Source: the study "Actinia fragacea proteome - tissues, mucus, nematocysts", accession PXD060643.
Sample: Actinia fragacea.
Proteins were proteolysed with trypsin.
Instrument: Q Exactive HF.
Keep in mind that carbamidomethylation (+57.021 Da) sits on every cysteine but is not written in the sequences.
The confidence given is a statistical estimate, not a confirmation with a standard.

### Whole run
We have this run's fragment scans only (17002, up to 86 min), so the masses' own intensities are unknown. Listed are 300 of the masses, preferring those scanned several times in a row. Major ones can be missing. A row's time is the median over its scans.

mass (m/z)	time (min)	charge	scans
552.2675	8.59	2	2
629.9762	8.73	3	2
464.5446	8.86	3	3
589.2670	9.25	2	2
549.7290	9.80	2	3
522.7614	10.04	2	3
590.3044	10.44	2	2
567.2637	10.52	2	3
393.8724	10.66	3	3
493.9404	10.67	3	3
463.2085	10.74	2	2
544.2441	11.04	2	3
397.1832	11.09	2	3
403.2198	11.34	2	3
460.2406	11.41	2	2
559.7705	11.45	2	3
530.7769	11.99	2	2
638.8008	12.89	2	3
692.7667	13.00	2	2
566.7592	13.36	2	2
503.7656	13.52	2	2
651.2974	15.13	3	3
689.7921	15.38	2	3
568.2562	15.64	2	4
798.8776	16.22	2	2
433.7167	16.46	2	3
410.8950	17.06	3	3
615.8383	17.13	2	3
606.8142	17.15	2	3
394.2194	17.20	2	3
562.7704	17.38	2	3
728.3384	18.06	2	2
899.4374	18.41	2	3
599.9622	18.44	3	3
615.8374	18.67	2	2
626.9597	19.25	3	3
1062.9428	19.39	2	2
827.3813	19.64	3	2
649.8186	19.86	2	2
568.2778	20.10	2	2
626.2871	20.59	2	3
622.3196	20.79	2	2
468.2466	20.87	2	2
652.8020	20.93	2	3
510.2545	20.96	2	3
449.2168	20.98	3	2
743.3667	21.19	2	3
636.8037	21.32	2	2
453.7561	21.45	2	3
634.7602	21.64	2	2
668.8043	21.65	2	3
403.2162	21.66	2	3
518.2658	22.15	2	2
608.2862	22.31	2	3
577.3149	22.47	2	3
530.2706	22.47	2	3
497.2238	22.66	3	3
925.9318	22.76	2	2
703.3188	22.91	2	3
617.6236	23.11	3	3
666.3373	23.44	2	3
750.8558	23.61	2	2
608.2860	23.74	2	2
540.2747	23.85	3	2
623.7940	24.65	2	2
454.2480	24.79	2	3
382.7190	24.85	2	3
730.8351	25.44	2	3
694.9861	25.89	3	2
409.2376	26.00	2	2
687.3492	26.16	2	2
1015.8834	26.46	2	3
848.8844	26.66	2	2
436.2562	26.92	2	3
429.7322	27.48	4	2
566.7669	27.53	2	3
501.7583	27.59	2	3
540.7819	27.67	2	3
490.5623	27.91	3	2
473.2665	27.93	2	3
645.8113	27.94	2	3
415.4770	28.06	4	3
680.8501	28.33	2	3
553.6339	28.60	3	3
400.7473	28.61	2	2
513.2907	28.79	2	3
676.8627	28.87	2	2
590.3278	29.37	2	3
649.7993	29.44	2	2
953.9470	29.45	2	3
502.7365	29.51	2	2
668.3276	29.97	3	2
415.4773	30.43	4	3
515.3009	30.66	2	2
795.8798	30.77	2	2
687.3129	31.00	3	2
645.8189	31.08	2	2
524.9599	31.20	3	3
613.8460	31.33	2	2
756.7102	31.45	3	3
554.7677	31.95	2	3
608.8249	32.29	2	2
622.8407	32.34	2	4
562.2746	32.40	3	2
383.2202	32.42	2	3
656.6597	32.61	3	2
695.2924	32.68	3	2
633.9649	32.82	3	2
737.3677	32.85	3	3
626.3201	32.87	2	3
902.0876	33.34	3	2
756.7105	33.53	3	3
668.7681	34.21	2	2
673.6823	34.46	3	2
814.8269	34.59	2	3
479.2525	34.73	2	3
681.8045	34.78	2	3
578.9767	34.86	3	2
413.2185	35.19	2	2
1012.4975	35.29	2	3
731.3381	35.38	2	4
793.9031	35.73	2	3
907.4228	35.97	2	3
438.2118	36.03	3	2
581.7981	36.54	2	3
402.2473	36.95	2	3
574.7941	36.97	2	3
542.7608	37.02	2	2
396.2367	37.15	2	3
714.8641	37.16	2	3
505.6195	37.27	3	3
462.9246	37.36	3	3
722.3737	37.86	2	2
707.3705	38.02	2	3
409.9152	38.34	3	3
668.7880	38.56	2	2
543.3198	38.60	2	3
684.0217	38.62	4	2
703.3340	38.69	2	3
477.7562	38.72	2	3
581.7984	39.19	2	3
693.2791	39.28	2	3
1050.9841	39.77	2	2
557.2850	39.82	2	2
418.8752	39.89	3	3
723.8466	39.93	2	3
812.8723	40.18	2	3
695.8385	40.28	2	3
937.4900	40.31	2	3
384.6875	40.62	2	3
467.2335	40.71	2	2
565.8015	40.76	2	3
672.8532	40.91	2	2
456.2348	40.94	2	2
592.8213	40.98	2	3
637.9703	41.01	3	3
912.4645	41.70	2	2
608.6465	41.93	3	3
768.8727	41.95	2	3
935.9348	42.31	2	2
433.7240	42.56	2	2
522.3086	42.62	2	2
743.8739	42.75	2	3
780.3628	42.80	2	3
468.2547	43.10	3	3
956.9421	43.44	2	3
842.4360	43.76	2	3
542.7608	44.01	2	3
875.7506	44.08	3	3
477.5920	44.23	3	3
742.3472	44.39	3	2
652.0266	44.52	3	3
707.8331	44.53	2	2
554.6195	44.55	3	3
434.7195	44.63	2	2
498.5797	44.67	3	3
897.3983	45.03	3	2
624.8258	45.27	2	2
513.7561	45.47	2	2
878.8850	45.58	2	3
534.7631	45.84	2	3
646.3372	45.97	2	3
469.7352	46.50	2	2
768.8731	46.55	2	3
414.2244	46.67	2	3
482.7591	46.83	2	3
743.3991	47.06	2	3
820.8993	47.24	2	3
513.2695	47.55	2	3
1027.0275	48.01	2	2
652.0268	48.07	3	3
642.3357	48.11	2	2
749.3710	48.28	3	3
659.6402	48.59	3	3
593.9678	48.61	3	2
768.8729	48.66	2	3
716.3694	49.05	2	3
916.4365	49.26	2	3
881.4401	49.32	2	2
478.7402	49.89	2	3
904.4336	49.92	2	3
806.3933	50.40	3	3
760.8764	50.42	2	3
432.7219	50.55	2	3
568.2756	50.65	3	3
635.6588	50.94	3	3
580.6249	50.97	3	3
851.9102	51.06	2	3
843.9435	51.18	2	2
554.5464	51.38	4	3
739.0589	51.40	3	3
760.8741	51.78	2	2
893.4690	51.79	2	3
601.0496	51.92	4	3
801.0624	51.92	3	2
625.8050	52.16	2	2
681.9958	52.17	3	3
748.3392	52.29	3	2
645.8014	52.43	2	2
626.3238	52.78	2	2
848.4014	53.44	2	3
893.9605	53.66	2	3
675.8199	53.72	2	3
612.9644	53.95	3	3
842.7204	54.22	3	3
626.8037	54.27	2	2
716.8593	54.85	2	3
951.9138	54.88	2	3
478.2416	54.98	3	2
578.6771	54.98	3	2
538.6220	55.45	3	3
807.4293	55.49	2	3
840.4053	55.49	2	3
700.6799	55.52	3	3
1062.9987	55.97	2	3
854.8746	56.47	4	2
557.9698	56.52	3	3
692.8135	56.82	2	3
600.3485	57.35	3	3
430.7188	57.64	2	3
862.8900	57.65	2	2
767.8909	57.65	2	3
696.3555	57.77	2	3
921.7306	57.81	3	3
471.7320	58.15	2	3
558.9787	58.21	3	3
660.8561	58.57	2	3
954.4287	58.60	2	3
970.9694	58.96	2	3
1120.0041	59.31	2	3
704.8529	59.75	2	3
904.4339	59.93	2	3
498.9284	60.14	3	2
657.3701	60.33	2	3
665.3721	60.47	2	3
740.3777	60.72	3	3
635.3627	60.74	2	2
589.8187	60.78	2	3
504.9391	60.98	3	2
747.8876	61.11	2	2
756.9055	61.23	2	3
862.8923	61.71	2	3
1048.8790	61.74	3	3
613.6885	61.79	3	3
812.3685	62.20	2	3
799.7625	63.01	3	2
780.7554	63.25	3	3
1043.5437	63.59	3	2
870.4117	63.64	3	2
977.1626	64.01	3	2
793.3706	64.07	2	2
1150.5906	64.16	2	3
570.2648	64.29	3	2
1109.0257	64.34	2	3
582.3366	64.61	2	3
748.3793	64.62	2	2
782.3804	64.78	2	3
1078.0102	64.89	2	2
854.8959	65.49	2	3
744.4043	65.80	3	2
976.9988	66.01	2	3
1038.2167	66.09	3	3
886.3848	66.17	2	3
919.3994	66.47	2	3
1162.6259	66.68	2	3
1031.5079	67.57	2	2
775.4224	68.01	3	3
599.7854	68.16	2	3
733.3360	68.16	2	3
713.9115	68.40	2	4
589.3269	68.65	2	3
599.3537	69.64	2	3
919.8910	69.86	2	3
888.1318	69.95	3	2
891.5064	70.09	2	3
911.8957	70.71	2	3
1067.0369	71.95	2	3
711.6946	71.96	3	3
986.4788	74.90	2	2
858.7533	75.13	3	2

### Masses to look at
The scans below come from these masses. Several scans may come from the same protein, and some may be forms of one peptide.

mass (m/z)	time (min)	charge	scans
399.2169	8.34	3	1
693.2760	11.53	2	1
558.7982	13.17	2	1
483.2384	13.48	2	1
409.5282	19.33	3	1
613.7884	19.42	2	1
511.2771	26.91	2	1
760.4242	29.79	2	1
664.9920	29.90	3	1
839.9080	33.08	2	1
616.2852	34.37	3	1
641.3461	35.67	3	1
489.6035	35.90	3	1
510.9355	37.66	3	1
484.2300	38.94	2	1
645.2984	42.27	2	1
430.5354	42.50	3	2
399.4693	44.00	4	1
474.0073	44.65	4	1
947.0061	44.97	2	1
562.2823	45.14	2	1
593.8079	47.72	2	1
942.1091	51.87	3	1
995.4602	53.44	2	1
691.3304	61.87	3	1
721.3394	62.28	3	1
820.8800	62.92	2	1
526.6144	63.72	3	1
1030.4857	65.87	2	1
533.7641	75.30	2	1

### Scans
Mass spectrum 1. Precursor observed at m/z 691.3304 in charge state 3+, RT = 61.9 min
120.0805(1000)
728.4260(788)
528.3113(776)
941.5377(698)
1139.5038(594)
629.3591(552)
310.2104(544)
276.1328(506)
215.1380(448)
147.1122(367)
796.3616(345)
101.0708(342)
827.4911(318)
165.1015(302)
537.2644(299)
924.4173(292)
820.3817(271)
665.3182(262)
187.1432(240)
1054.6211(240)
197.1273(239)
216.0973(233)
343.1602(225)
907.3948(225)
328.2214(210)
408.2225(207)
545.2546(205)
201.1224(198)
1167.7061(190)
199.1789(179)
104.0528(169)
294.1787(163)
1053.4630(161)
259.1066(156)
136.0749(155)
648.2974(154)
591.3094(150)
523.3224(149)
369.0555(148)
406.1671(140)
Fragment assignments:
mz,ion
147.1122,y1 +K
294.1787,y2 +F
408.2225,y3 +N
537.2644,y4 +E
665.3182,y5 +Q
796.3616,y6 +M
924.4173,y7 +Q
1139.5038,y9 +SQ
276.1328,b2 +FQ
591.3094,b5 +TTI
820.3817,b7 +ND
648.2974,y5-17
907.3948,y7-17
259.1066,b2-17
187.1432,int. TI-28
197.1273,int. TI-18
201.1224,int. IS
215.1380,int. TI
216.0973,int. SQ
343.1602,int. IND
101.0708,imm(Q)
104.0528,imm(M)
120.0805,imm(F)
Peptide candidates: {"FQTTINDISQQMQENFK": "99%"}
Protein: Alpha-taxilin-like (LOC116286953, A0A6P8GYW7, Actinia tenebrosa)

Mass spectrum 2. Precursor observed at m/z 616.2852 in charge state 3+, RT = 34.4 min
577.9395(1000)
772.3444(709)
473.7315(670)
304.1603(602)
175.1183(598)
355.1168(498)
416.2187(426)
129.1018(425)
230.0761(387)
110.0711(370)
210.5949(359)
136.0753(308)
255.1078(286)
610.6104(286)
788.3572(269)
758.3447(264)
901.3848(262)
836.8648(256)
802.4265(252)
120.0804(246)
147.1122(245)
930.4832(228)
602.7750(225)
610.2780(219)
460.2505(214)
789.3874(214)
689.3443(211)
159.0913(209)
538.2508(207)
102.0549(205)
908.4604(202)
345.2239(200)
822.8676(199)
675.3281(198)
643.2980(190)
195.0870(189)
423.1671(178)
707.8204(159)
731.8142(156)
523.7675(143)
Fragment assignments:
mz,ion
175.1183,y1 +R
304.1603,y2 +E
675.3281,y5 +LEE
416.2187,y6(2+) +R
473.7315,y7(2+) +D
538.2508,y8(2+) +E
602.7750,y9(2+) +E
731.8142,y11(2+) +EE
788.3572,y12(2+) +L
577.9395,y13(3+) +R
643.2980,b5
772.3444,b6 +E
901.3848,b7 +E
707.8204,b11(2+)
836.8648,b13(2+) +EE
255.1078,b2-17
610.2780,prec-18(3+)
610.6104,prec-17(3+)
102.0549,imm(E)
Peptide candidates: {"DRLEEEEDRLEEER": "99%"}
Protein: Caldesmon-like isoform X1 (LOC116296751, A0A6P8I7L5, Actinia tenebrosa)

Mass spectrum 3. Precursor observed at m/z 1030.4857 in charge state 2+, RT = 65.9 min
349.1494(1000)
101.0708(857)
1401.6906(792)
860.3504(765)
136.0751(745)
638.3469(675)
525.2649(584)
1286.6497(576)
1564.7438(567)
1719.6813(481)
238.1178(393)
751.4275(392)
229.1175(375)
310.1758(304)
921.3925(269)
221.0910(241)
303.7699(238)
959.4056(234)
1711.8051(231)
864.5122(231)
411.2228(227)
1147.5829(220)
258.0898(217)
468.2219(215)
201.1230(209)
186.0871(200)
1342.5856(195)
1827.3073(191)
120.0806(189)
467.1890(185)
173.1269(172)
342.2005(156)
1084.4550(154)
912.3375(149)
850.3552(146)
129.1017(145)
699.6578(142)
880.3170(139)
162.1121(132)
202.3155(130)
Fragment assignments:
mz,ion
310.1758,y2 +YK
411.2228,y3 +T
525.2649,y4 +N
638.3469,y5 +L
751.4275,y6 +I
864.5122,y7 +I
1286.6497,y11
1401.6906,y12 +D
1564.7438,y13 +Y
1711.8051,y14 +F
221.0910,b2 +YG
349.1494,b3 +Q
129.1017,y1-18
186.0871,int. GQ
101.0708,imm(Q)
120.0806,imm(F)
136.0751,imm(Y)
Peptide candidates: {"YGQFYDGDSYIILNTYK": "99%"}
Protein: Gelsolin-like protein 1 (LOC116300251, A0A6P8IEX9, Actinia tenebrosa)

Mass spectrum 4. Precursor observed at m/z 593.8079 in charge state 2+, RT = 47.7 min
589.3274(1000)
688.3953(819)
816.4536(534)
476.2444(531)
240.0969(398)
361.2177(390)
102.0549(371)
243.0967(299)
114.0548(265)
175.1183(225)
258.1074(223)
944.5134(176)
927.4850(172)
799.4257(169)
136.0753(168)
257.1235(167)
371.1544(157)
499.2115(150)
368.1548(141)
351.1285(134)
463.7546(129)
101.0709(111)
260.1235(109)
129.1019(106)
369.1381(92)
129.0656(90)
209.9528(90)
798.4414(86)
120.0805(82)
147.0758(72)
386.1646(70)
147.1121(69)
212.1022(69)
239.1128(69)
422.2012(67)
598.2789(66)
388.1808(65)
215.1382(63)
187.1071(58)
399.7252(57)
Fragment assignments:
mz,ion
175.1183,y1 +R
361.2177,y3 +SV
476.2444,y4 +D
589.3274,y5 +I
688.3953,y6 +V
816.4536,y7 +Q
944.5134,y8 +Q
114.0548,b1 +[Acetyl]-A
243.0967,b2 +E
371.1544,b3 +Q
499.2115,b4 +Q
598.2789,b5 +V
798.4414,y7-18
799.4257,y7-17
399.7252,y7-18(2+)
927.4850,y8-17
463.7546,y8-18(2+)
187.1071,int. SV
240.0969,int. EQ-18
257.1235,int. QQ
258.1074,int. EQ
368.1548,int. EQQ-18
386.1646,int. EQQ
101.0709,imm(Q)
102.0549,imm(E)
Peptide candidates: {"[Acetyl]-AEQQVIDSVR": "99%"}
Protein: Caldesmon-like isoform X1 (LOC116296751, A0A6P8I7L5, Actinia tenebrosa)

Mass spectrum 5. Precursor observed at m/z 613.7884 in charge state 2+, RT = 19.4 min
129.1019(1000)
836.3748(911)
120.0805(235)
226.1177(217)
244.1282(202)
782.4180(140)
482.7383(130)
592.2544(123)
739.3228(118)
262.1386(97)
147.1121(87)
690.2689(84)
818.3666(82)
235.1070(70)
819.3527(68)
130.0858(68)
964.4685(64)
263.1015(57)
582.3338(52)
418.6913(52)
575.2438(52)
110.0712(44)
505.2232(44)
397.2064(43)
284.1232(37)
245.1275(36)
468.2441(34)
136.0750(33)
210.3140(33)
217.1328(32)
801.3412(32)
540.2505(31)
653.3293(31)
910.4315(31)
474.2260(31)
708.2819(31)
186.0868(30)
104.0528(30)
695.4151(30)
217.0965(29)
Fragment assignments:
mz,ion
147.1121,y1 +K
262.1386,y2 +D
505.2232,y4 +NE
592.2544,y5 +S
739.3228,y6 +F
836.3748,y7 +P
418.6913,y7(2+)
964.4685,y8 +K
482.7383,y8(2+)
540.2505,y9(2+) +D
263.1015,b2 +FD
129.1019,y1-18
130.0858,y1-17
244.1282,y2-18
818.3666,y7-18
235.1070,a2
217.1328,int. PF-28
245.1275,int. PF
575.2438,int. PFSNE
690.2689,int. PFSNED
120.0805,imm(F)
Peptide candidates: {"FDKPFSNEDK": "99%"}
Protein: Calreticulin (LOC116307343, A0A6P8J0L6, Actinia tenebrosa)

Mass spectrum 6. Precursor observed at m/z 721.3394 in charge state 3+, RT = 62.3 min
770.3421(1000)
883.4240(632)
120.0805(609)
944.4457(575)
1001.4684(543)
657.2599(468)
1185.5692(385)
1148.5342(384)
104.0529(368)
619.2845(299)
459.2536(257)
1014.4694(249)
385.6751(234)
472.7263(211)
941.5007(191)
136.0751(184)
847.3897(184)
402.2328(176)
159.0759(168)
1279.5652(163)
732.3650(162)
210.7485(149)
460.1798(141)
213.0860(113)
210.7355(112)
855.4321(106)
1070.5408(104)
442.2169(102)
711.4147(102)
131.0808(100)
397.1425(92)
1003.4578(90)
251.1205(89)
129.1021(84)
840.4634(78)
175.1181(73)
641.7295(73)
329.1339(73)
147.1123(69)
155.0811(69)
Fragment assignments:
mz,ion
147.1123,y1 +K
402.2328,y4 +PGT
459.2536,y5 +G
619.2845,y6 +C
732.3650,y7 +I
847.3897,y8 +D
944.4457,y9 +P
472.7263,y9(2+)
1001.4684,y10 +G
1148.5342,y11 +F
1279.5652,y12 +M
397.1425,b4
657.2599,b6 +PY
329.1339,b6(2+)
770.3421,b7 +L
385.6751,b7(2+)
883.4240,b8 +I
442.2169,b8(2+)
1014.4694,b9 +M
129.1021,y1-18
855.4321,a8
131.0808,int. GT-28
155.0811,int. GP
159.0759,int. GT
213.0860,int. PD
104.0529,imm(M)
120.0805,imm(F)
136.0751,imm(Y)
Peptide candidates: {"HGDSPYLIMFGPDICGPGTK": "99%"}
Protein: Calreticulin (LOC116307343, A0A6P8J0L6, Actinia tenebrosa)

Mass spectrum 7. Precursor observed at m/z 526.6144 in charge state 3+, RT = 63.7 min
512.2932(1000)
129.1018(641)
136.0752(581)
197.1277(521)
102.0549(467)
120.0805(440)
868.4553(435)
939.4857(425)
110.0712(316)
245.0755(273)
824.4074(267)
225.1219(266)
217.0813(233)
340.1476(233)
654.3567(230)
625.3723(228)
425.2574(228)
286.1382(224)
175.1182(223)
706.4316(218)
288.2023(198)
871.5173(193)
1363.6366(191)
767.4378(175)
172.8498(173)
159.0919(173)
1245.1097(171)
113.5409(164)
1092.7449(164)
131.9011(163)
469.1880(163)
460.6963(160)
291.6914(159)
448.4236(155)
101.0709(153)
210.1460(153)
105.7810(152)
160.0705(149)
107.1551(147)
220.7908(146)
Fragment assignments:
mz,ion
175.1182,y1 +R
288.2023,y2 +L
425.2574,y3 +H
512.2932,y4 +S
625.3723,y5 +L
868.4553,y7 +NE
225.1219,b2 +[Gln->pyro-Glu]-QL
340.1476,b3 +D
469.1880,b4 +E
824.4074,b7 +LKN
197.1277,a2
101.0709,imm(Q)
102.0549,imm(E)
110.0712,imm(H)
Peptide candidates: {"[Gln->pyro-Glu]-QLDELKNELSHLR": "99%"}
Protein: Large ribosomal subunit protein uL29 (LOC116294964, A0A6P8I0W4, Actinia tenebrosa)

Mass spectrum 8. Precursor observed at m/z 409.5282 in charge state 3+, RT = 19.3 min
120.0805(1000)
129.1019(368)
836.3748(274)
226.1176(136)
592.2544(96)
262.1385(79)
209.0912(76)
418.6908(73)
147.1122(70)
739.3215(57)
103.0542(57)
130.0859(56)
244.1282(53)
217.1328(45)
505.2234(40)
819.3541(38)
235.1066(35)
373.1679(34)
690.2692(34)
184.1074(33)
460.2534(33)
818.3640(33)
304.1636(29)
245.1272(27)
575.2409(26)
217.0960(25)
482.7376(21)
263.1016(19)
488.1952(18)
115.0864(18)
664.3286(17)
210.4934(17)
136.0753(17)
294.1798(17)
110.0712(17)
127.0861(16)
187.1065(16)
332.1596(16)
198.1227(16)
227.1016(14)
The same neutral mass as scan 5, in a different charge state and at about the same time. Recurring here: scan 5's y1, y2, y4, y5, y6, y7, y7(2+) and y8(2+).
Fragment assignments:
mz,ion
147.1122,y1 +K
262.1385,y2 +D
505.2234,y4 +NE
592.2544,y5 +S
739.3215,y6 +F
836.3748,y7 +P
418.6908,y7(2+)
482.7376,y8(2+) +K
263.1016,b2 +FD
129.1019,y1-18
130.0859,y1-17
244.1282,y2-18
373.1679,y3-18
488.1952,y4-17
818.3640,y7-18
235.1066,a2
217.1328,int. PF-28
245.1272,int. PF
332.1596,int. PFS
460.2534,int. KPFS
575.2409,int. PFSNE
690.2692,int. PFSNED
120.0805,imm(F)
Peptide candidates: {"FDKPFSNEDK": "99%"}
Protein: Calreticulin (LOC116307343, A0A6P8J0L6, Actinia tenebrosa)

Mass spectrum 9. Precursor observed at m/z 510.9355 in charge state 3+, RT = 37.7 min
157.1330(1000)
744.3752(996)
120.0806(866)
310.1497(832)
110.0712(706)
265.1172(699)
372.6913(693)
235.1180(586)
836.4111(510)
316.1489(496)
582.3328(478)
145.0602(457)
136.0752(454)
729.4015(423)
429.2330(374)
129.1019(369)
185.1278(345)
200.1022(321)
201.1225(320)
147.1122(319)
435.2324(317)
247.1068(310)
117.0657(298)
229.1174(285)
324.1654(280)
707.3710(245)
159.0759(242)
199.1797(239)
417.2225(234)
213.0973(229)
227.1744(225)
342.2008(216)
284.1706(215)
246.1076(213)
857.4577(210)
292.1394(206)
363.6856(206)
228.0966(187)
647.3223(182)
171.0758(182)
Fragment assignments: no ion series assigned
Peptide candidates: unidentified

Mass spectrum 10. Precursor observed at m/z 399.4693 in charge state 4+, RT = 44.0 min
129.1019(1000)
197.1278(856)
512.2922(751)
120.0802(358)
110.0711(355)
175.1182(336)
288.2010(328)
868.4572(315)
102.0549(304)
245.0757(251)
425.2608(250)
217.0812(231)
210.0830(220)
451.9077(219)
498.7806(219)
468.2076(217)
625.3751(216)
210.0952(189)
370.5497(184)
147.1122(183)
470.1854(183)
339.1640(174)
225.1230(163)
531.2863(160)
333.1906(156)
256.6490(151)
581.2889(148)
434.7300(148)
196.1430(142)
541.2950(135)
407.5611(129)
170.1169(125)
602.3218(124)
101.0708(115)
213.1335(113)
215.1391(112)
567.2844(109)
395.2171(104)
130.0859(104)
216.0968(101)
Relative to scan 7, the neutral mass is about 17.03 Da heavier. Shared peaks include that scan's y1, y2, y3, y4, y5 and y7.
Fragment assignments:
mz,ion
175.1182,y1 +R
288.2010,y2 +L
425.2608,y3 +H
213.1335,y3(2+)
512.2922,y4 +S
256.6490,y4(2+)
625.3751,y5 +L
868.4572,y7 +NE
434.7300,y7(2+)
498.7806,y8(2+) +K
370.5497,y9(3+) +L
451.9077,y11(3+) +DE
225.1230,b2-17
339.1640,b3-18
468.2076,b4-18
581.2889,b5-18
101.0708,a1
217.0812,int. DE-28
245.0757,int. DE
102.0549,imm(E)
110.0711,imm(H)
Peptide candidates: {"QLDELKNELSHLR": "99%"}
Protein: Large ribosomal subunit protein uL29 (LOC116294964, A0A6P8I0W4, Actinia tenebrosa)

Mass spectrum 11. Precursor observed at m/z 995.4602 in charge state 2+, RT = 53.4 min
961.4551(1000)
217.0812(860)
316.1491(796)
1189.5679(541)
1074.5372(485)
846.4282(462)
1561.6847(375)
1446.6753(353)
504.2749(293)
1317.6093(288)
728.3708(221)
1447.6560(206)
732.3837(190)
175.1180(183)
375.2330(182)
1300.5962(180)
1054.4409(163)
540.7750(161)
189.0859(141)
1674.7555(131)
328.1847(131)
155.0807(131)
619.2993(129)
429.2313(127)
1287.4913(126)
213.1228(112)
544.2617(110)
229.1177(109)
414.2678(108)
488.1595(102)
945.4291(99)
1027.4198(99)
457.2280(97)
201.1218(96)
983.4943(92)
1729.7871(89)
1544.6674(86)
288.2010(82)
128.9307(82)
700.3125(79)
Fragment assignments:
mz,ion
175.1180,y1 +R
288.2010,y2 +L
375.2330,y3 +S
504.2749,y4 +E
619.2993,y5 +D
732.3837,y6 +L
846.4282,y7 +N
961.4551,y8 +N[Deamidated]
1074.5372,y9 +I
1189.5679,y10 +D
1317.6093,y11 +Q
1446.6753,y12 +E
1561.6847,y13 +D
1674.7555,y14 +L
217.0812,b2 +SE
316.1491,b3 +V
429.2313,b4 +L
544.2617,b5 +D
1300.5962,y11-17
1544.6674,y13-17
189.0859,a2
201.1218,int. SL
229.1177,int. EV
328.1847,int. VLD
457.2280,int. EVLD
488.1595,int. DEQD
Peptide candidates: {"SEVLDEQDIN[Deamidated]NLDESLR": "90%"}
Protein: Gelsolin-like protein 1 (LOC116300251, A0A6P8IEX9, Actinia tenebrosa)

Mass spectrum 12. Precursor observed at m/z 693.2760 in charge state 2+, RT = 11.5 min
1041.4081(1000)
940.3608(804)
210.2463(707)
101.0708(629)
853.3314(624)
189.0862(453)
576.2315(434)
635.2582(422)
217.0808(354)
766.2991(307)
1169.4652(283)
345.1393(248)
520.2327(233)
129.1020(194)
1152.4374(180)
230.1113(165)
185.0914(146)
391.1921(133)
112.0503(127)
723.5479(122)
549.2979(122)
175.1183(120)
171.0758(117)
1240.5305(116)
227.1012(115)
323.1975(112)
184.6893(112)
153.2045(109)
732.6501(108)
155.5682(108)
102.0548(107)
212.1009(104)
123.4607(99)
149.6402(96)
Fragment assignments:
mz,ion
175.1183,y1 +R
391.1921,y3 +SE
520.2327,y4 +E
635.2582,y5 +D
766.2991,y6 +M
853.3314,y7 +S
940.3608,y8 +S
1041.4081,y9 +T
1169.4652,y10 +Q
217.0808,b2 +SE
345.1393,b3 +Q
1152.4374,y10-17
576.2315,y10-18(2+)
189.0862,a2
212.1009,int. QT-18
230.1113,int. QT
101.0708,imm(Q)
102.0548,imm(E)
Peptide candidates: {"SEQTSSMDESER": "99%"}
Protein: Caldesmon-like isoform X1 (LOC116296751, A0A6P8I7L5, Actinia tenebrosa)

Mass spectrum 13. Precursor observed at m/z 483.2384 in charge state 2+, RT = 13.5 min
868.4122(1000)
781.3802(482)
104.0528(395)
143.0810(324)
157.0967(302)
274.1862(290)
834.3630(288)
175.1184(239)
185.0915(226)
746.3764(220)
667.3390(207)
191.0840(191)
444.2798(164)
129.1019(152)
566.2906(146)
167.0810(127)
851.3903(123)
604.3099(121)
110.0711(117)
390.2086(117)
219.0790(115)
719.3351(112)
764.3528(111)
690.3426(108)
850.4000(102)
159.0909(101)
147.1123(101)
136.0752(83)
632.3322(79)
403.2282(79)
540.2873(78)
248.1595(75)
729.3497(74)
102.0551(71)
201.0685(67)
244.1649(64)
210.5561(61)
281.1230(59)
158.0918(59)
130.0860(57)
Fragment assignments:
mz,ion
175.1184,y1 +R
274.1862,y2 +V
403.2282,y3 +E
566.2906,y4 +Y
667.3390,y5 +T
781.3802,y6 +N
868.4122,y7 +S
185.0915,b2 +PS
158.0918,y1-17
764.3528,y6-17
850.4000,y7-18
851.3903,y7-17
167.0810,b2-18
281.1230,b3-18
157.0967,a2
102.0551,imm(E)
136.0752,imm(Y)
Peptide candidates: {"PSNTYEVR": "99%"}
Protein: Calreticulin (LOC116307343, A0A6P8J0L6, Actinia tenebrosa)

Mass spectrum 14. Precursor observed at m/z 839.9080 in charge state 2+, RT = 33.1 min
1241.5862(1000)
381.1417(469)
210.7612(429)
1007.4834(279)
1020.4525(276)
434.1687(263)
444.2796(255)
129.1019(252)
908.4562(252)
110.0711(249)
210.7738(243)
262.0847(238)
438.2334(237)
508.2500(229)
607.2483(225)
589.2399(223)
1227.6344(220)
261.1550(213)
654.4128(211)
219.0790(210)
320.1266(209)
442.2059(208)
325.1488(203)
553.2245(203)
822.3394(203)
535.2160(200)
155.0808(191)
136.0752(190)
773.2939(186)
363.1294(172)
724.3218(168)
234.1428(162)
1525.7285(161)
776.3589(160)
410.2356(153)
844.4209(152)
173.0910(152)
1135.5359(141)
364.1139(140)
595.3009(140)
Fragment assignments:
mz,ion
844.4209,y7
1007.4834,y8 +Y
1135.5359,y9 +Q
173.0910,b2 +TA
1020.4525,b9
155.0808,b2-18
136.0752,imm(Y)
Peptide candidates: {"TAEELQYQGEQLNR": "75%"}
Protein: Synaptosomal-associated protein 29-like (LOC116294711, A0A6P8HRS0, Actinia tenebrosa), if the peptide is right

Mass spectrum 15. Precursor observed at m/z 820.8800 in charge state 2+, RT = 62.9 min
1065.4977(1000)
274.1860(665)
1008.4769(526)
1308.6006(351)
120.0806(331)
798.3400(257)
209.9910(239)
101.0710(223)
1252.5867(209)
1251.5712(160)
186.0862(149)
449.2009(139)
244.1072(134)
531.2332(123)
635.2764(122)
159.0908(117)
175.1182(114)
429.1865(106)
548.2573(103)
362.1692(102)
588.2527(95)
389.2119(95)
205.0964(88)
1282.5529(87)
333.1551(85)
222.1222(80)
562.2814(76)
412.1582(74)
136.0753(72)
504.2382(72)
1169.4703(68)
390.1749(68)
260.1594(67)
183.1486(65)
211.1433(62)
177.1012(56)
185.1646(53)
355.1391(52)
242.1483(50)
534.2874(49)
Fragment assignments:
mz,ion
175.1182,y1 +R
274.1860,y2 +V
389.2119,y3 +D
504.2382,y4 +D
635.2764,y5 +M
798.3400,y6 +Y
1008.4769,y8 +PI
1065.4977,y9 +G
1251.5712,y10 +W
1308.6006,y11 +G
205.0964,b2 +FG
333.1551,b3 +Q
390.1749,b4 +G
177.1012,a2
183.1486,int. PI-28
186.0862,int. GQ
211.1433,int. PI
244.1072,int. GW
429.1865,int. GQGW
101.0710,imm(Q)
120.0806,imm(F)
136.0753,imm(Y)
159.0908,imm(W)
Peptide candidates: {"FGQGWGPIYMDDVR": "99%"}
Protein: Deleted in malignant brain tumors 1 protein-like (LOC116292171, A0A6P8HHI3, Actinia tenebrosa)

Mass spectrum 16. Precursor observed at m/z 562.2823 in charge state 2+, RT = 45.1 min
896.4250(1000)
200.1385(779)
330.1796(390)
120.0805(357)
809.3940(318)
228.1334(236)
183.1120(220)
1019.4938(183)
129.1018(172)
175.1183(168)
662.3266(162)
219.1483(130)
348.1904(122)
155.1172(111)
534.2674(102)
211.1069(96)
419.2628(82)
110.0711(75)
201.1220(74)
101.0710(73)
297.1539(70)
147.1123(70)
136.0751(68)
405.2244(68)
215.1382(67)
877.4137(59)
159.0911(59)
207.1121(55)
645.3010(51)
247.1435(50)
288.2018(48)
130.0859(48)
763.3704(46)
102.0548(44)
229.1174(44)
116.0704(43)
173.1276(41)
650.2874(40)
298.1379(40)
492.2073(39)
Fragment assignments:
mz,ion
175.1183,y1 +R
405.2244,y3 +MV
534.2674,y4 +E
662.3266,y5 +Q
809.3940,y6 +F
896.4250,y7 +S
228.1334,b2 +NL
645.3010,y5-17
211.1069,b2-17
297.1539,b3-18
298.1379,b3-17
200.1385,a2
173.1276,int. LS-28
183.1120,int. LS-18
201.1220,int. LS
330.1796,int. LSF-18
348.1904,int. LSF
492.2073,int. SFQE
101.0710,imm(Q)
102.0548,imm(E)
120.0805,imm(F)
Peptide candidates: {"NLSFQEMVR": "99%"}
Protein: Ribokinase (LOC116291087, A0A6P8HC99, Actinia tenebrosa)

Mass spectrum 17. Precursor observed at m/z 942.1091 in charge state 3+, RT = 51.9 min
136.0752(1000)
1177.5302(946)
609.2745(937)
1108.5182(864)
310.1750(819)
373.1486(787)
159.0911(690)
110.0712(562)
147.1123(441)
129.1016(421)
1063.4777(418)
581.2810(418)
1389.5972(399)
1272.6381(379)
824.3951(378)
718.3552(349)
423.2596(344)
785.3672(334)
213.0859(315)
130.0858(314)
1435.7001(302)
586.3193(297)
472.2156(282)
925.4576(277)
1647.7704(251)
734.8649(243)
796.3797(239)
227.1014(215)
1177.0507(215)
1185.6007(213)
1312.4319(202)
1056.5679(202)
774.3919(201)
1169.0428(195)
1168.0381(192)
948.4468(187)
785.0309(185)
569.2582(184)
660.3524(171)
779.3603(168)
Fragment assignments:
mz,ion
147.1123,y1 +K
310.1750,y2 +Y
423.2596,y3 +L
586.3193,y4 +Y
1056.5679,y8
1185.6007,y9 +E
1272.6381,y10 +S
1435.7001,y11 +Y
718.3552,y11(2+)
1647.7704,y13 +PD
824.3951,y13(2+)
1108.5182,y18(2+)
1177.0507,y19(2+) +H
373.1486,b3 +GEW
472.2156,b4 +V
609.2745,b5 +H
948.4468,b8 +PEI
1063.4777,b9 +D
1177.5302,b10 +N
1389.5972,b12 +PD
129.1016,y1-18
130.0858,y1-17
1168.0381,y19-18(2+)
581.2810,a5
213.0859,int. PD
227.1014,int. PE
110.0712,imm(H)
136.0752,imm(Y)
159.0911,imm(W)
Peptide candidates: {"GEWVHPEIDNPDYSEDKNLYLYK": "99%"}
Protein: Calreticulin (LOC116307343, A0A6P8J0L6, Actinia tenebrosa)

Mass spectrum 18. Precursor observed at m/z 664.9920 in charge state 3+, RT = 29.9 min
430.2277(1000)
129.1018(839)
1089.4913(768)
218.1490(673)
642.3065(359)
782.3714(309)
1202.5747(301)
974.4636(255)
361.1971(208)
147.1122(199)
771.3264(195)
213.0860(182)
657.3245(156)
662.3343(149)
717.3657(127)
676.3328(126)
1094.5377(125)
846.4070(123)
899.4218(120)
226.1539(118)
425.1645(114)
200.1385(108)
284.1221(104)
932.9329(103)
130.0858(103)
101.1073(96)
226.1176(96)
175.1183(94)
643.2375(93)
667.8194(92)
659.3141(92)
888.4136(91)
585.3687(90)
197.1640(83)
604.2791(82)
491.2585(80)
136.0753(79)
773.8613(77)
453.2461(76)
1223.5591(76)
Fragment assignments:
mz,ion
147.1122,y1 +K
218.1490,y2 +A
430.2277,y4 +PD
642.3065,y6 +PD
1094.5377,y10
932.9329,y16(2+)
226.1539,b2 +KP
771.3264,b6
899.4218,b7 +K
676.3328,b11(2+)
782.3714,b13(2+) +PD
888.4136,b15(2+) +PD
129.1018,y1-18
130.0858,y1-17
200.1385,y2-18
667.8194,b11-17(2+)
773.8613,b13-17(2+)
101.1073,a1
659.3141,prec-17(3+)
213.0860,int. PD
226.1176,int. PQ
284.1221,int. PDA
425.1645,int. PDPD
453.2461,int. PQNI
643.2375,int. PEDWD
Peptide candidates: {"KPEDWDKPQNIPDPDAK": "99%"}
Protein: Calreticulin (LOC116307343, A0A6P8J0L6, Actinia tenebrosa)
Probably co-isolated: KIDQEINEWR (2+), giving y1 175.1183, y2 361.1971, y4 604.2791, y5 717.3657, y6 846.4070, y7 974.4636, y8 1089.4913, y9 1202.5747

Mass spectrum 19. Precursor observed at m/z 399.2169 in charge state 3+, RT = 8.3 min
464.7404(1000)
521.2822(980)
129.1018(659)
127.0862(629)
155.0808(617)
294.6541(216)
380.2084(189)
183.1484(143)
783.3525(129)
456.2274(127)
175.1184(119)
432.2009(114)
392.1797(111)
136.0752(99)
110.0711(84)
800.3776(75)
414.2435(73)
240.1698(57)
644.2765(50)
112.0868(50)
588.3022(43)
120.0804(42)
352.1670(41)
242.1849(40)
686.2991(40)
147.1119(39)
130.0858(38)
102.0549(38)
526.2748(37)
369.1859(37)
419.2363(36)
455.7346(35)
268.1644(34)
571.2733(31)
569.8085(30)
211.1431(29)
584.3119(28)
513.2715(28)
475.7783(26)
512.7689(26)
Fragment assignments:
mz,ion
175.1184,y1 +R
432.2009,y3 +PC
588.3022,y4 +R
294.6541,y4(2+)
352.1670,y5(2+) +D
800.3776,y6 +P
464.7404,y7(2+) +K
521.2822,y8(2+) +I
569.8085,y9(2+) +P
380.2084,y9(3+)
155.0808,b2 +GP
268.1644,b3 +I
571.2733,y4-17
686.2991,y5-17
783.3525,y6-17
392.1797,y6-17(2+)
455.7346,y7-18(2+)
456.2274,y7-17(2+)
512.7689,y8-17(2+)
127.0862,a2
240.1698,a3
183.1484,int. PI-28
211.1431,int. PI
242.1849,int. IK
369.1859,int. PDR
112.0868,imm(R-17)
513.2715,y8-17(2+) 13C
Peptide candidates: {"GPIKPDRPCR": "99%"}
Protein: Riboflavin-binding protein-like (LOC116308411, A0A6P8J4S3, Actinia tenebrosa)

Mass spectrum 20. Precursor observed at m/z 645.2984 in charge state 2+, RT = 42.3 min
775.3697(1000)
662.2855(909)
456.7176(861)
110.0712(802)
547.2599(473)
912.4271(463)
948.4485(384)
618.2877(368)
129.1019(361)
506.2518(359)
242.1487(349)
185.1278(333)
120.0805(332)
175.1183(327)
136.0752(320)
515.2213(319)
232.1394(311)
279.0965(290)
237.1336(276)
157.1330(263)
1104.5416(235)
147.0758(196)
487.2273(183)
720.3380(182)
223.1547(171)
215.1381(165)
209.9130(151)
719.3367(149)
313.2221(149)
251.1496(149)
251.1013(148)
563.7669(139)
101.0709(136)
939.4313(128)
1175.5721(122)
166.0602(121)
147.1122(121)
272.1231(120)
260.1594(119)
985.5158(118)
Fragment assignments:
mz,ion
175.1183,y1 +R
232.1394,y2 +G
547.2599,y4 +WE
662.2855,y5 +D
775.3697,y6 +I
912.4271,y7 +H
456.7176,y7(2+)
506.2518,y8(2+) +V
563.7669,y9(2+) +D
279.0965,b2 +YD
515.2213,b4 +VH
251.1013,a2
487.2273,a4
223.1547,int. HI-28
237.1336,int. VH
251.1496,int. HI
110.0712,imm(H)
136.0752,imm(Y)
Peptide candidates: {"YDVHIDWEGR": "99%"}
Protein: Fasciclin-2-like isoform X1 (LOC116302270, A0A6P8ILU3, Actinia tenebrosa)

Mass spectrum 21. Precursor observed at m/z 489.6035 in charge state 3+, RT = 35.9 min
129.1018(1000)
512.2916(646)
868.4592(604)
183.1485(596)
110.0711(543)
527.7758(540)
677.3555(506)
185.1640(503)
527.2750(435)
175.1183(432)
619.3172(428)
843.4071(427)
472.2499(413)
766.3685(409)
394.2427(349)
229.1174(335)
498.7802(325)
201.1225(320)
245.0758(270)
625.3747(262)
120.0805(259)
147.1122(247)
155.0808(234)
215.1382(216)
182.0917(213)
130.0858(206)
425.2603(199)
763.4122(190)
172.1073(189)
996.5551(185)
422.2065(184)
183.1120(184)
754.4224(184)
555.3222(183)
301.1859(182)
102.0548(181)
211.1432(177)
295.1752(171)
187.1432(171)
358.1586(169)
Compared with scan 10, this peptide measures about 128.06 Da lighter. The peaks in common include scan 10's y1, y3, y4, y5, y7 and y8(2+).
Fragment assignments:
mz,ion
175.1183,y1 +R
425.2603,y3 +HL
512.2916,y4 +S
625.3747,y5 +L
754.4224,y6 +E
868.4592,y7 +N
996.5551,y8 +K
498.7802,y8(2+)
555.3222,y9(2+) +L
677.3555,y11(2+) +DE
229.1174,b2 +LD
358.1586,b3 +E
201.1225,a2
102.0548,imm(E)
110.0711,imm(H)
Peptide candidates: {"LDELKNELSHLR": "99%"}
Protein: Large ribosomal subunit protein uL29 (LOC116294964, A0A6P8I0W4, Actinia tenebrosa)

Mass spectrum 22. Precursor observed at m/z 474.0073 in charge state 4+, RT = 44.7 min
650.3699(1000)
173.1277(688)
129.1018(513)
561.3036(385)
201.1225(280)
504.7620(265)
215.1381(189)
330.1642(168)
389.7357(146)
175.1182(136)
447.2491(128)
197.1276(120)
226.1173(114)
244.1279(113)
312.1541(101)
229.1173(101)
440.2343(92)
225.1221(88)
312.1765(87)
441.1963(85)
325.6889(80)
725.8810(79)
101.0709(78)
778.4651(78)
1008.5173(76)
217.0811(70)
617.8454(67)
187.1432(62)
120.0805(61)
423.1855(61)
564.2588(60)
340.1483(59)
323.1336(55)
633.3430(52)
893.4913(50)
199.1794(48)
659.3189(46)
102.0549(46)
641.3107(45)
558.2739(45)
Fragment assignments:
mz,ion
175.1182,y1 +R
312.1765,y2 +H
440.2343,y3 +Q
650.3699,y5 +PI
325.6889,y5(2+)
778.4651,y6 +K
389.7357,y6(2+)
893.4913,y7 +D
447.2491,y7(2+)
1008.5173,y8 +D
504.7620,y8(2+)
561.3036,y9(2+) +L
617.8454,y10(2+) +L
725.8810,y12(2+) +DT
201.1225,b2 +TV
330.1642,b3 +E
558.2739,b5 +LD
659.3189,b6 +T
633.3430,y5-17
312.1541,b3-18
641.3107,b6-18
173.1277,a2
187.1432,int. TL-28
197.1276,int. TL-18
215.1381,int. TL
217.0811,int. DT
229.1173,int. VE
244.1279,int. DK
101.0709,imm(Q)
102.0549,imm(E)
Peptide candidates: {"TVELDTLLDDKPIQHR": "99%"}
Protein: Gelsolin-like protein 1 (LOC116300251, A0A6P8IEX9, Actinia tenebrosa)

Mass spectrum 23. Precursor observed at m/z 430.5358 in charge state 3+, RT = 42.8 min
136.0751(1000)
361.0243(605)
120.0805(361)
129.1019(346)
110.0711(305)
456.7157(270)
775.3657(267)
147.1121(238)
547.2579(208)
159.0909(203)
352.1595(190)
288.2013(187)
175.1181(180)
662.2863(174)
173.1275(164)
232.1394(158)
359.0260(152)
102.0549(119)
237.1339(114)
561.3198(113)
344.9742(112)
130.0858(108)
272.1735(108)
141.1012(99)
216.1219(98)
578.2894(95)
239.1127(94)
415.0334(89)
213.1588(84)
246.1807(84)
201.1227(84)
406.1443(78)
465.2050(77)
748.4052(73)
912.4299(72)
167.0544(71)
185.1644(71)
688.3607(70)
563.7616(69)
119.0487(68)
Same neutral mass as scan 20, at another charge and at about the same time. The peaks in common include scan 20's y1, y2, y4, y5, y6, y7, y7(2+) and y9(2+).
Fragment assignments:
mz,ion
175.1181,y1 +R
232.1394,y2 +G
547.2579,y4 +WE
662.2863,y5 +D
775.3657,y6 +I
912.4299,y7 +H
456.7157,y7(2+)
563.7616,y9(2+) +DV
465.2050,b7(2+)
237.1339,int. VH
352.1595,int. DVH
102.0549,imm(E)
110.0711,imm(H)
136.0751,imm(Y)
159.0909,imm(W)
Peptide candidates: {"YDVHIDWEGR": "99%"}
Protein: Fasciclin-2-like isoform X1 (LOC116302270, A0A6P8ILU3, Actinia tenebrosa)

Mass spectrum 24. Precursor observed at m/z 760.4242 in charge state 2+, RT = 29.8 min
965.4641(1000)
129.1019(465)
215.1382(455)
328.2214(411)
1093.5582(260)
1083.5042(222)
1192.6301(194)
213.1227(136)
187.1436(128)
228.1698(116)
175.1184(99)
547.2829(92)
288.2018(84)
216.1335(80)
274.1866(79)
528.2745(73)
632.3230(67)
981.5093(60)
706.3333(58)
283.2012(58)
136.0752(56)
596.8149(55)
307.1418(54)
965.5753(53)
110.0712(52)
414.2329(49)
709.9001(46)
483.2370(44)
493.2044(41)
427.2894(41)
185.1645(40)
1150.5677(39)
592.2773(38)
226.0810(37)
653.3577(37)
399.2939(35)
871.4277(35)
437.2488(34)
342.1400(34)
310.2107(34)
Fragment assignments:
mz,ion
175.1184,y1 +R
274.1866,y2 +V
965.4641,y8
483.2370,y8(2+)
1093.5582,y9 +K
547.2829,y9(2+)
1192.6301,y10 +V
596.8149,y10(2+)
653.3577,y11(2+) +I
709.9001,y12(2+) +L
215.1382,b2 +TL
328.2214,b3 +I
427.2894,b4 +V
310.2107,b3-18
187.1436,a2
399.2939,a4
228.1698,int. VK
136.0752,imm(Y)
Peptide candidates: {"TLIVKPSNTYEVR": "99%"}
Protein: Calreticulin (LOC116307343, A0A6P8J0L6, Actinia tenebrosa)

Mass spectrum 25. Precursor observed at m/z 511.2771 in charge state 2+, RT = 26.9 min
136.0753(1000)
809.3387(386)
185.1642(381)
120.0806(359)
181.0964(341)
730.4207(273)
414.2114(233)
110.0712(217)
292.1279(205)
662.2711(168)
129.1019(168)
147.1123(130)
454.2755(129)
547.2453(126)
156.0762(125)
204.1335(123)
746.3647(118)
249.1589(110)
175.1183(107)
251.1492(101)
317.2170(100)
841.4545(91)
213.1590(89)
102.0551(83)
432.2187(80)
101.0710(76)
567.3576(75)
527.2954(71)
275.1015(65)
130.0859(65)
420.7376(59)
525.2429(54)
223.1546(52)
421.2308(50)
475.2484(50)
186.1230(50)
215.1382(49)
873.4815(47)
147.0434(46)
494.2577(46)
Fragment assignments:
mz,ion
147.1123,y1 +K
204.1335,y2 +G
317.2170,y3 +I
454.2755,y4 +H
567.3576,y5 +L
730.4207,y6 +Y
292.1279,b2 +YQ
129.1019,y1-18
130.0859,y1-17
186.1230,y2-18
841.4545,y7-17
421.2308,y7-17(2+)
275.1015,b2-17
223.1546,int. LH-28
251.1492,int. LH
414.2114,int. YLH
527.2954,int. YLHI
101.0710,imm(Q)
110.0712,imm(H)
136.0753,imm(Y)
Peptide candidates: {"YQYLHIGK": "99%"}
Protein: Fasciclin-2-like isoform X1 (LOC116302270, A0A6P8ILU3, Actinia tenebrosa)

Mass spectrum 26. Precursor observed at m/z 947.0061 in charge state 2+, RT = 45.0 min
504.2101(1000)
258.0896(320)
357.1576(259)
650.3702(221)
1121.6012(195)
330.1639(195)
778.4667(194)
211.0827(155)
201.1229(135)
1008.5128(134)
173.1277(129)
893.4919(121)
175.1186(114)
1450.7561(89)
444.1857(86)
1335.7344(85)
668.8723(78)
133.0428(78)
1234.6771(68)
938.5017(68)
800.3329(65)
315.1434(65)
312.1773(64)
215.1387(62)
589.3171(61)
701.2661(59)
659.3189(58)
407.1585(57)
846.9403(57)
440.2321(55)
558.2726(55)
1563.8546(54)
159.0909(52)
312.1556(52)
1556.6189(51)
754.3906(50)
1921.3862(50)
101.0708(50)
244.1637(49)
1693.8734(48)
Same neutral mass as scan 22, in a different charge state and at about the same time. The peaks in common include that scan's b6, y1, y2, y3, y5, y6, y7 and y8.
Fragment assignments:
mz,ion
175.1186,y1 +R
312.1773,y2 +H
440.2321,y3 +Q
650.3702,y5 +PI
778.4667,y6 +K
893.4919,y7 +D
1008.5128,y8 +D
1121.6012,y9 +L
1234.6771,y10 +L
1335.7344,y11 +T
1450.7561,y12 +D
1563.8546,y13 +L
846.9403,y14(2+) +E
201.1229,b2 +TV
330.1639,b3 +E
558.2726,b5 +LD
659.3189,b6 +T
312.1556,b3-18
754.3906,b7-18
173.1277,a2
938.5017,prec-17(2+)
215.1387,int. TL
101.0708,imm(Q)
Peptide candidates: {"TVELDTLLDDKPIQHR": "99%"}
Protein: Gelsolin-like protein 1 (LOC116300251, A0A6P8IEX9, Actinia tenebrosa)

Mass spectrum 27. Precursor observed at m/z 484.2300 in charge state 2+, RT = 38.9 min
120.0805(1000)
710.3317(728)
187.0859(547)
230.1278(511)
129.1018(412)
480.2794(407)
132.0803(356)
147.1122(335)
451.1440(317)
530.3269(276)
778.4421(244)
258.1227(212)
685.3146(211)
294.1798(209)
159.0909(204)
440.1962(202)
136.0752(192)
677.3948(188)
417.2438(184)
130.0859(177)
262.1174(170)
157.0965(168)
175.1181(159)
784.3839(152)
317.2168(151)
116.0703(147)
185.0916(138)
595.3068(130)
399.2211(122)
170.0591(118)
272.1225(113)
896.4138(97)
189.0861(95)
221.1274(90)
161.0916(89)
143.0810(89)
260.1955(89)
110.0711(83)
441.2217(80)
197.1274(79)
Fragment assignments:
mz,ion
147.1122,y1 +K
260.1955,y2 +I
317.2168,y3 +G
480.2794,y4 +Y
595.3068,y5 +D
710.3317,y6 +D
896.4138,y7 +W
258.1227,b2 +AW
129.1018,y1-18
130.0859,y1-17
440.1962,y7-17(2+)
230.1278,a2
451.1440,int. DDYG
136.0752,imm(Y)
159.0909,imm(W)
Peptide candidates: {"AWDDYGIK": "99%"}
Protein: Marginal zone B- and B1-cell-specific protein-like (LOC116292285, A0A6P8HKK5, Actinia tenebrosa)

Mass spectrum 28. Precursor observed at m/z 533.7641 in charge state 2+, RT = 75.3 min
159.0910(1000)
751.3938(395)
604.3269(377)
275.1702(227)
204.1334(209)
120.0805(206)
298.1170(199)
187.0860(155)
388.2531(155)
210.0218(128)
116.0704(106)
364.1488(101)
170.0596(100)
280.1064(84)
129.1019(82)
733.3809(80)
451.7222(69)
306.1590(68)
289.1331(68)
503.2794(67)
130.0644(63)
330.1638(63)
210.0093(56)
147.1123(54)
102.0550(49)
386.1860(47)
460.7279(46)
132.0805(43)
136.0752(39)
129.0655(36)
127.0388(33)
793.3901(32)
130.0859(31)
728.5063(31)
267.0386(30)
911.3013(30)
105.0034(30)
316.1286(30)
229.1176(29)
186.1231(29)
Fragment assignments:
mz,ion
147.1123,y1 +K
204.1334,y2 +G
275.1702,y3 +A
388.2531,y4 +L
503.2794,y5 +D
604.3269,y6 +T
751.3938,y7 +F
316.1286,b2 +[Acetyl]-SW
129.1019,y1-18
130.0859,y1-17
186.1231,y2-18
733.3809,y7-18
460.7279,y8-17(2+)
298.1170,b2-18
102.0550,a1
129.0655,int. AG
229.1176,int. DL
330.1638,int. TDL
364.1488,int. FTD
120.0805,imm(F)
159.0910,imm(W)
Peptide candidates: {"[Acetyl]-SWFTDLAGK": "99%"}
Protein: Golgin subfamily A member 5-like (LOC116289515, A0A6P8H9U9, Actinia tenebrosa)

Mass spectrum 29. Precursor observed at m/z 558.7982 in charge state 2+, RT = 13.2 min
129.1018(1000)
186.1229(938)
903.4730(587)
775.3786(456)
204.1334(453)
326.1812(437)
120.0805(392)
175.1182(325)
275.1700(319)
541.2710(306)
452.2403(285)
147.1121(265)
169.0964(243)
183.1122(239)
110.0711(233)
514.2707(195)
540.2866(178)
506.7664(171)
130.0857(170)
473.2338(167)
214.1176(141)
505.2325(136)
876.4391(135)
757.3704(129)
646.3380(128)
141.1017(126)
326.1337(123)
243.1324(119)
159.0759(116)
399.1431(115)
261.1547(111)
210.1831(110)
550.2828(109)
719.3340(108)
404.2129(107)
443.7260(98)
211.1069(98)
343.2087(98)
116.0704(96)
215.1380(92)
Fragment assignments:
mz,ion
147.1121,y1 +K
204.1334,y2 +G
275.1700,y3 +A
404.2129,y4 +E
646.3380,y6 +E[Methyl]V
775.3786,y7 +E
903.4730,y8 +K
452.2403,y8(2+)
214.1176,b2 +NV
129.1018,y1-18
130.0857,y1-17
757.3704,y7-18
443.7260,y8-17(2+)
186.1229,a2
550.2828,prec-17(2+)
215.1380,int. E[Methyl]V-28
243.1324,int. E[Methyl]V
Peptide candidates: {"NVKEE[Methyl]VEAGK": "80%", "NVKEEVE[Methyl]AGK": "5%"}
The peaks do not settle the modification site.
Protein: Caldesmon-like isoform X1 (LOC116296751, A0A6P8I7L5, Actinia tenebrosa)

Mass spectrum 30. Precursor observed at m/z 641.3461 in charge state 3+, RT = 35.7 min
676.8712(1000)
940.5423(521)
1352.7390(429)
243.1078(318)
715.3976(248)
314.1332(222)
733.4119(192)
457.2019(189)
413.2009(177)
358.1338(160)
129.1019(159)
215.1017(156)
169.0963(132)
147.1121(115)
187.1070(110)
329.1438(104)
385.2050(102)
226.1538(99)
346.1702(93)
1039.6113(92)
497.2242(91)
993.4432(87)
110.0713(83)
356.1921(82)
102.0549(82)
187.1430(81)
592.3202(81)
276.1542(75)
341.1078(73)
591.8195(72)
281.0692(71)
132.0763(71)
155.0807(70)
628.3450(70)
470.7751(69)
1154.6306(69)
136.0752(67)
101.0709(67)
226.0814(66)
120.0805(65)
Fragment assignments:
mz,ion
147.1121,y1 +K
276.1542,y2 +E
715.3976,y6
940.5423,y8 +PK
470.7751,y8(2+)
1039.6113,y9 +V
1154.6306,y10 +D
628.3450,y11(2+) +T
1352.7390,y12 +P
676.8712,y12(2+)
733.4119,y13(2+) +I
215.1017,b2 +VD
329.1438,b3 +N
457.2019,b4 +Q
129.1019,y1-18
187.1070,a2
226.1538,int. PK
243.1078,int. NQ
314.1332,int. PTD
356.1921,int. NQI
358.1338,int. DNQ
413.2009,int. PTDV
101.0709,imm(Q)
102.0549,imm(E)
Peptide candidates: {"VDNQIPTDVPKPQTIEK": "99%"}
Protein: Alpha-taxilin-like (LOC116286953, A0A6P8GYW7, Actinia tenebrosa)

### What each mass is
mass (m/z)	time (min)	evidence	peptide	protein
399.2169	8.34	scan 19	GPIKPDRPCR	Riboflavin-binding protein-like (A0A6P8J4S3)
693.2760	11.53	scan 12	SEQTSSMDESER	Caldesmon-like isoform X1 (A0A6P8I7L5)
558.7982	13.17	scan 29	NVKEE[Methyl]VEAGK (site uncertain)	Caldesmon-like isoform X1 (A0A6P8I7L5)
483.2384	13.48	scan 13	PSNTYEVR	Calreticulin (A0A6P8J0L6)
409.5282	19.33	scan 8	FDKPFSNEDK	Calreticulin (A0A6P8J0L6)
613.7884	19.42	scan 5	FDKPFSNEDK	Calreticulin (A0A6P8J0L6)
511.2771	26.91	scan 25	YQYLHIGK	Fasciclin-2-like isoform X1 (A0A6P8ILU3)
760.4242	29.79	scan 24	TLIVKPSNTYEVR	Calreticulin (A0A6P8J0L6)
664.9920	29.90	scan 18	KPEDWDKPQNIPDPDAK	Calreticulin (A0A6P8J0L6)
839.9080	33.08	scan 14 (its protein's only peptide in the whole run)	TAEELQYQGEQLNR (uncertain)	Synaptosomal-associated protein 29-like (A0A6P8HRS0), if the peptide is right (rests on one peptide)
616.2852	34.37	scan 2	DRLEEEEDRLEEER	Caldesmon-like isoform X1 (A0A6P8I7L5)
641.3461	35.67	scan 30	VDNQIPTDVPKPQTIEK	Alpha-taxilin-like (A0A6P8GYW7)
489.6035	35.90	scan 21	LDELKNELSHLR	Large ribosomal subunit protein uL29 (A0A6P8I0W4)
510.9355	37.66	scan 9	unassigned	-
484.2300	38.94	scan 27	AWDDYGIK	Marginal zone B- and B1-cell-specific protein-like (A0A6P8HKK5)
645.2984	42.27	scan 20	YDVHIDWEGR	Fasciclin-2-like isoform X1 (A0A6P8ILU3)
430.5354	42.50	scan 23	YDVHIDWEGR	Fasciclin-2-like isoform X1 (A0A6P8ILU3)
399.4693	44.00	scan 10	QLDELKNELSHLR	Large ribosomal subunit protein uL29 (A0A6P8I0W4)
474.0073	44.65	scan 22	TVELDTLLDDKPIQHR	Gelsolin-like protein 1 (A0A6P8IEX9)
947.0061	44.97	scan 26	TVELDTLLDDKPIQHR	Gelsolin-like protein 1 (A0A6P8IEX9)
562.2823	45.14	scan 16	NLSFQEMVR	Ribokinase (A0A6P8HC99)
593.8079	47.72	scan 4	[Acetyl]-AEQQVIDSVR	Caldesmon-like isoform X1 (A0A6P8I7L5)
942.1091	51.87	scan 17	GEWVHPEIDNPDYSEDKNLYLYK	Calreticulin (A0A6P8J0L6)
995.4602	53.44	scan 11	SEVLDEQDIN[Deamidated]NLDESLR	Gelsolin-like protein 1 (A0A6P8IEX9)
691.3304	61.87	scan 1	FQTTINDISQQMQENFK	Alpha-taxilin-like (A0A6P8GYW7)
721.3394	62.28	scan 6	HGDSPYLIMFGPDICGPGTK	Calreticulin (A0A6P8J0L6)
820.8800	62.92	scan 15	FGQGWGPIYMDDVR	Deleted in malignant brain tumors 1 protein-like (A0A6P8HHI3)
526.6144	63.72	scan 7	[Gln->pyro-Glu]-QLDELKNELSHLR	Large ribosomal subunit protein uL29 (A0A6P8I0W4)
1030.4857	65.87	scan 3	YGQFYDGDSYIILNTYK	Gelsolin-like protein 1 (A0A6P8IEX9)
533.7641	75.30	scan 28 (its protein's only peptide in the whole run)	[Acetyl]-SWFTDLAGK	Golgin subfamily A member 5-like (A0A6P8H9U9) (rests on one peptide)

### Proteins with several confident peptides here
- Scans 1 and 30: 2 peptides of Alpha-taxilin-like (LOC116286953, A0A6P8GYW7, Actinia tenebrosa). These scans cover residues 31-47 and 170-186 of its 577 residues.
- Scans 2, 4, 12 and 29: 4 peptides of Caldesmon-like isoform X1 (LOC116296751, A0A6P8I7L5, Actinia tenebrosa). These scans cover residues 2-11, 158-167, 474-487 and 779-790 of its 956 residues.
- Scans 3, 11, 22 and 26: 3 peptides of Gelsolin-like protein 1 (LOC116300251, A0A6P8IEX9, Actinia tenebrosa). These scans cover residues 66-82, 114-129 and 238-254 of its 369 residues.
- Scans 5, 6, 8, 13, 17, 18 and 24: 6 peptides of Calreticulin (LOC116307343, A0A6P8J0L6, Actinia tenebrosa). These scans cover residues 79-88, 122-141, 172-184, 231-247 and 286-308 of its 439 residues.
- Scans 7, 10 and 21: 2 peptides of Large ribosomal subunit protein uL29 (LOC116294964, A0A6P8I0W4, Actinia tenebrosa). These scans cover residues 20-32 of its 123 residues.
- Scans 20, 23 and 25: 2 peptides of Fasciclin-2-like isoform X1 (LOC116302270, A0A6P8ILU3, Actinia tenebrosa). These scans cover residues 131-138 and 192-201 of its 831 residues.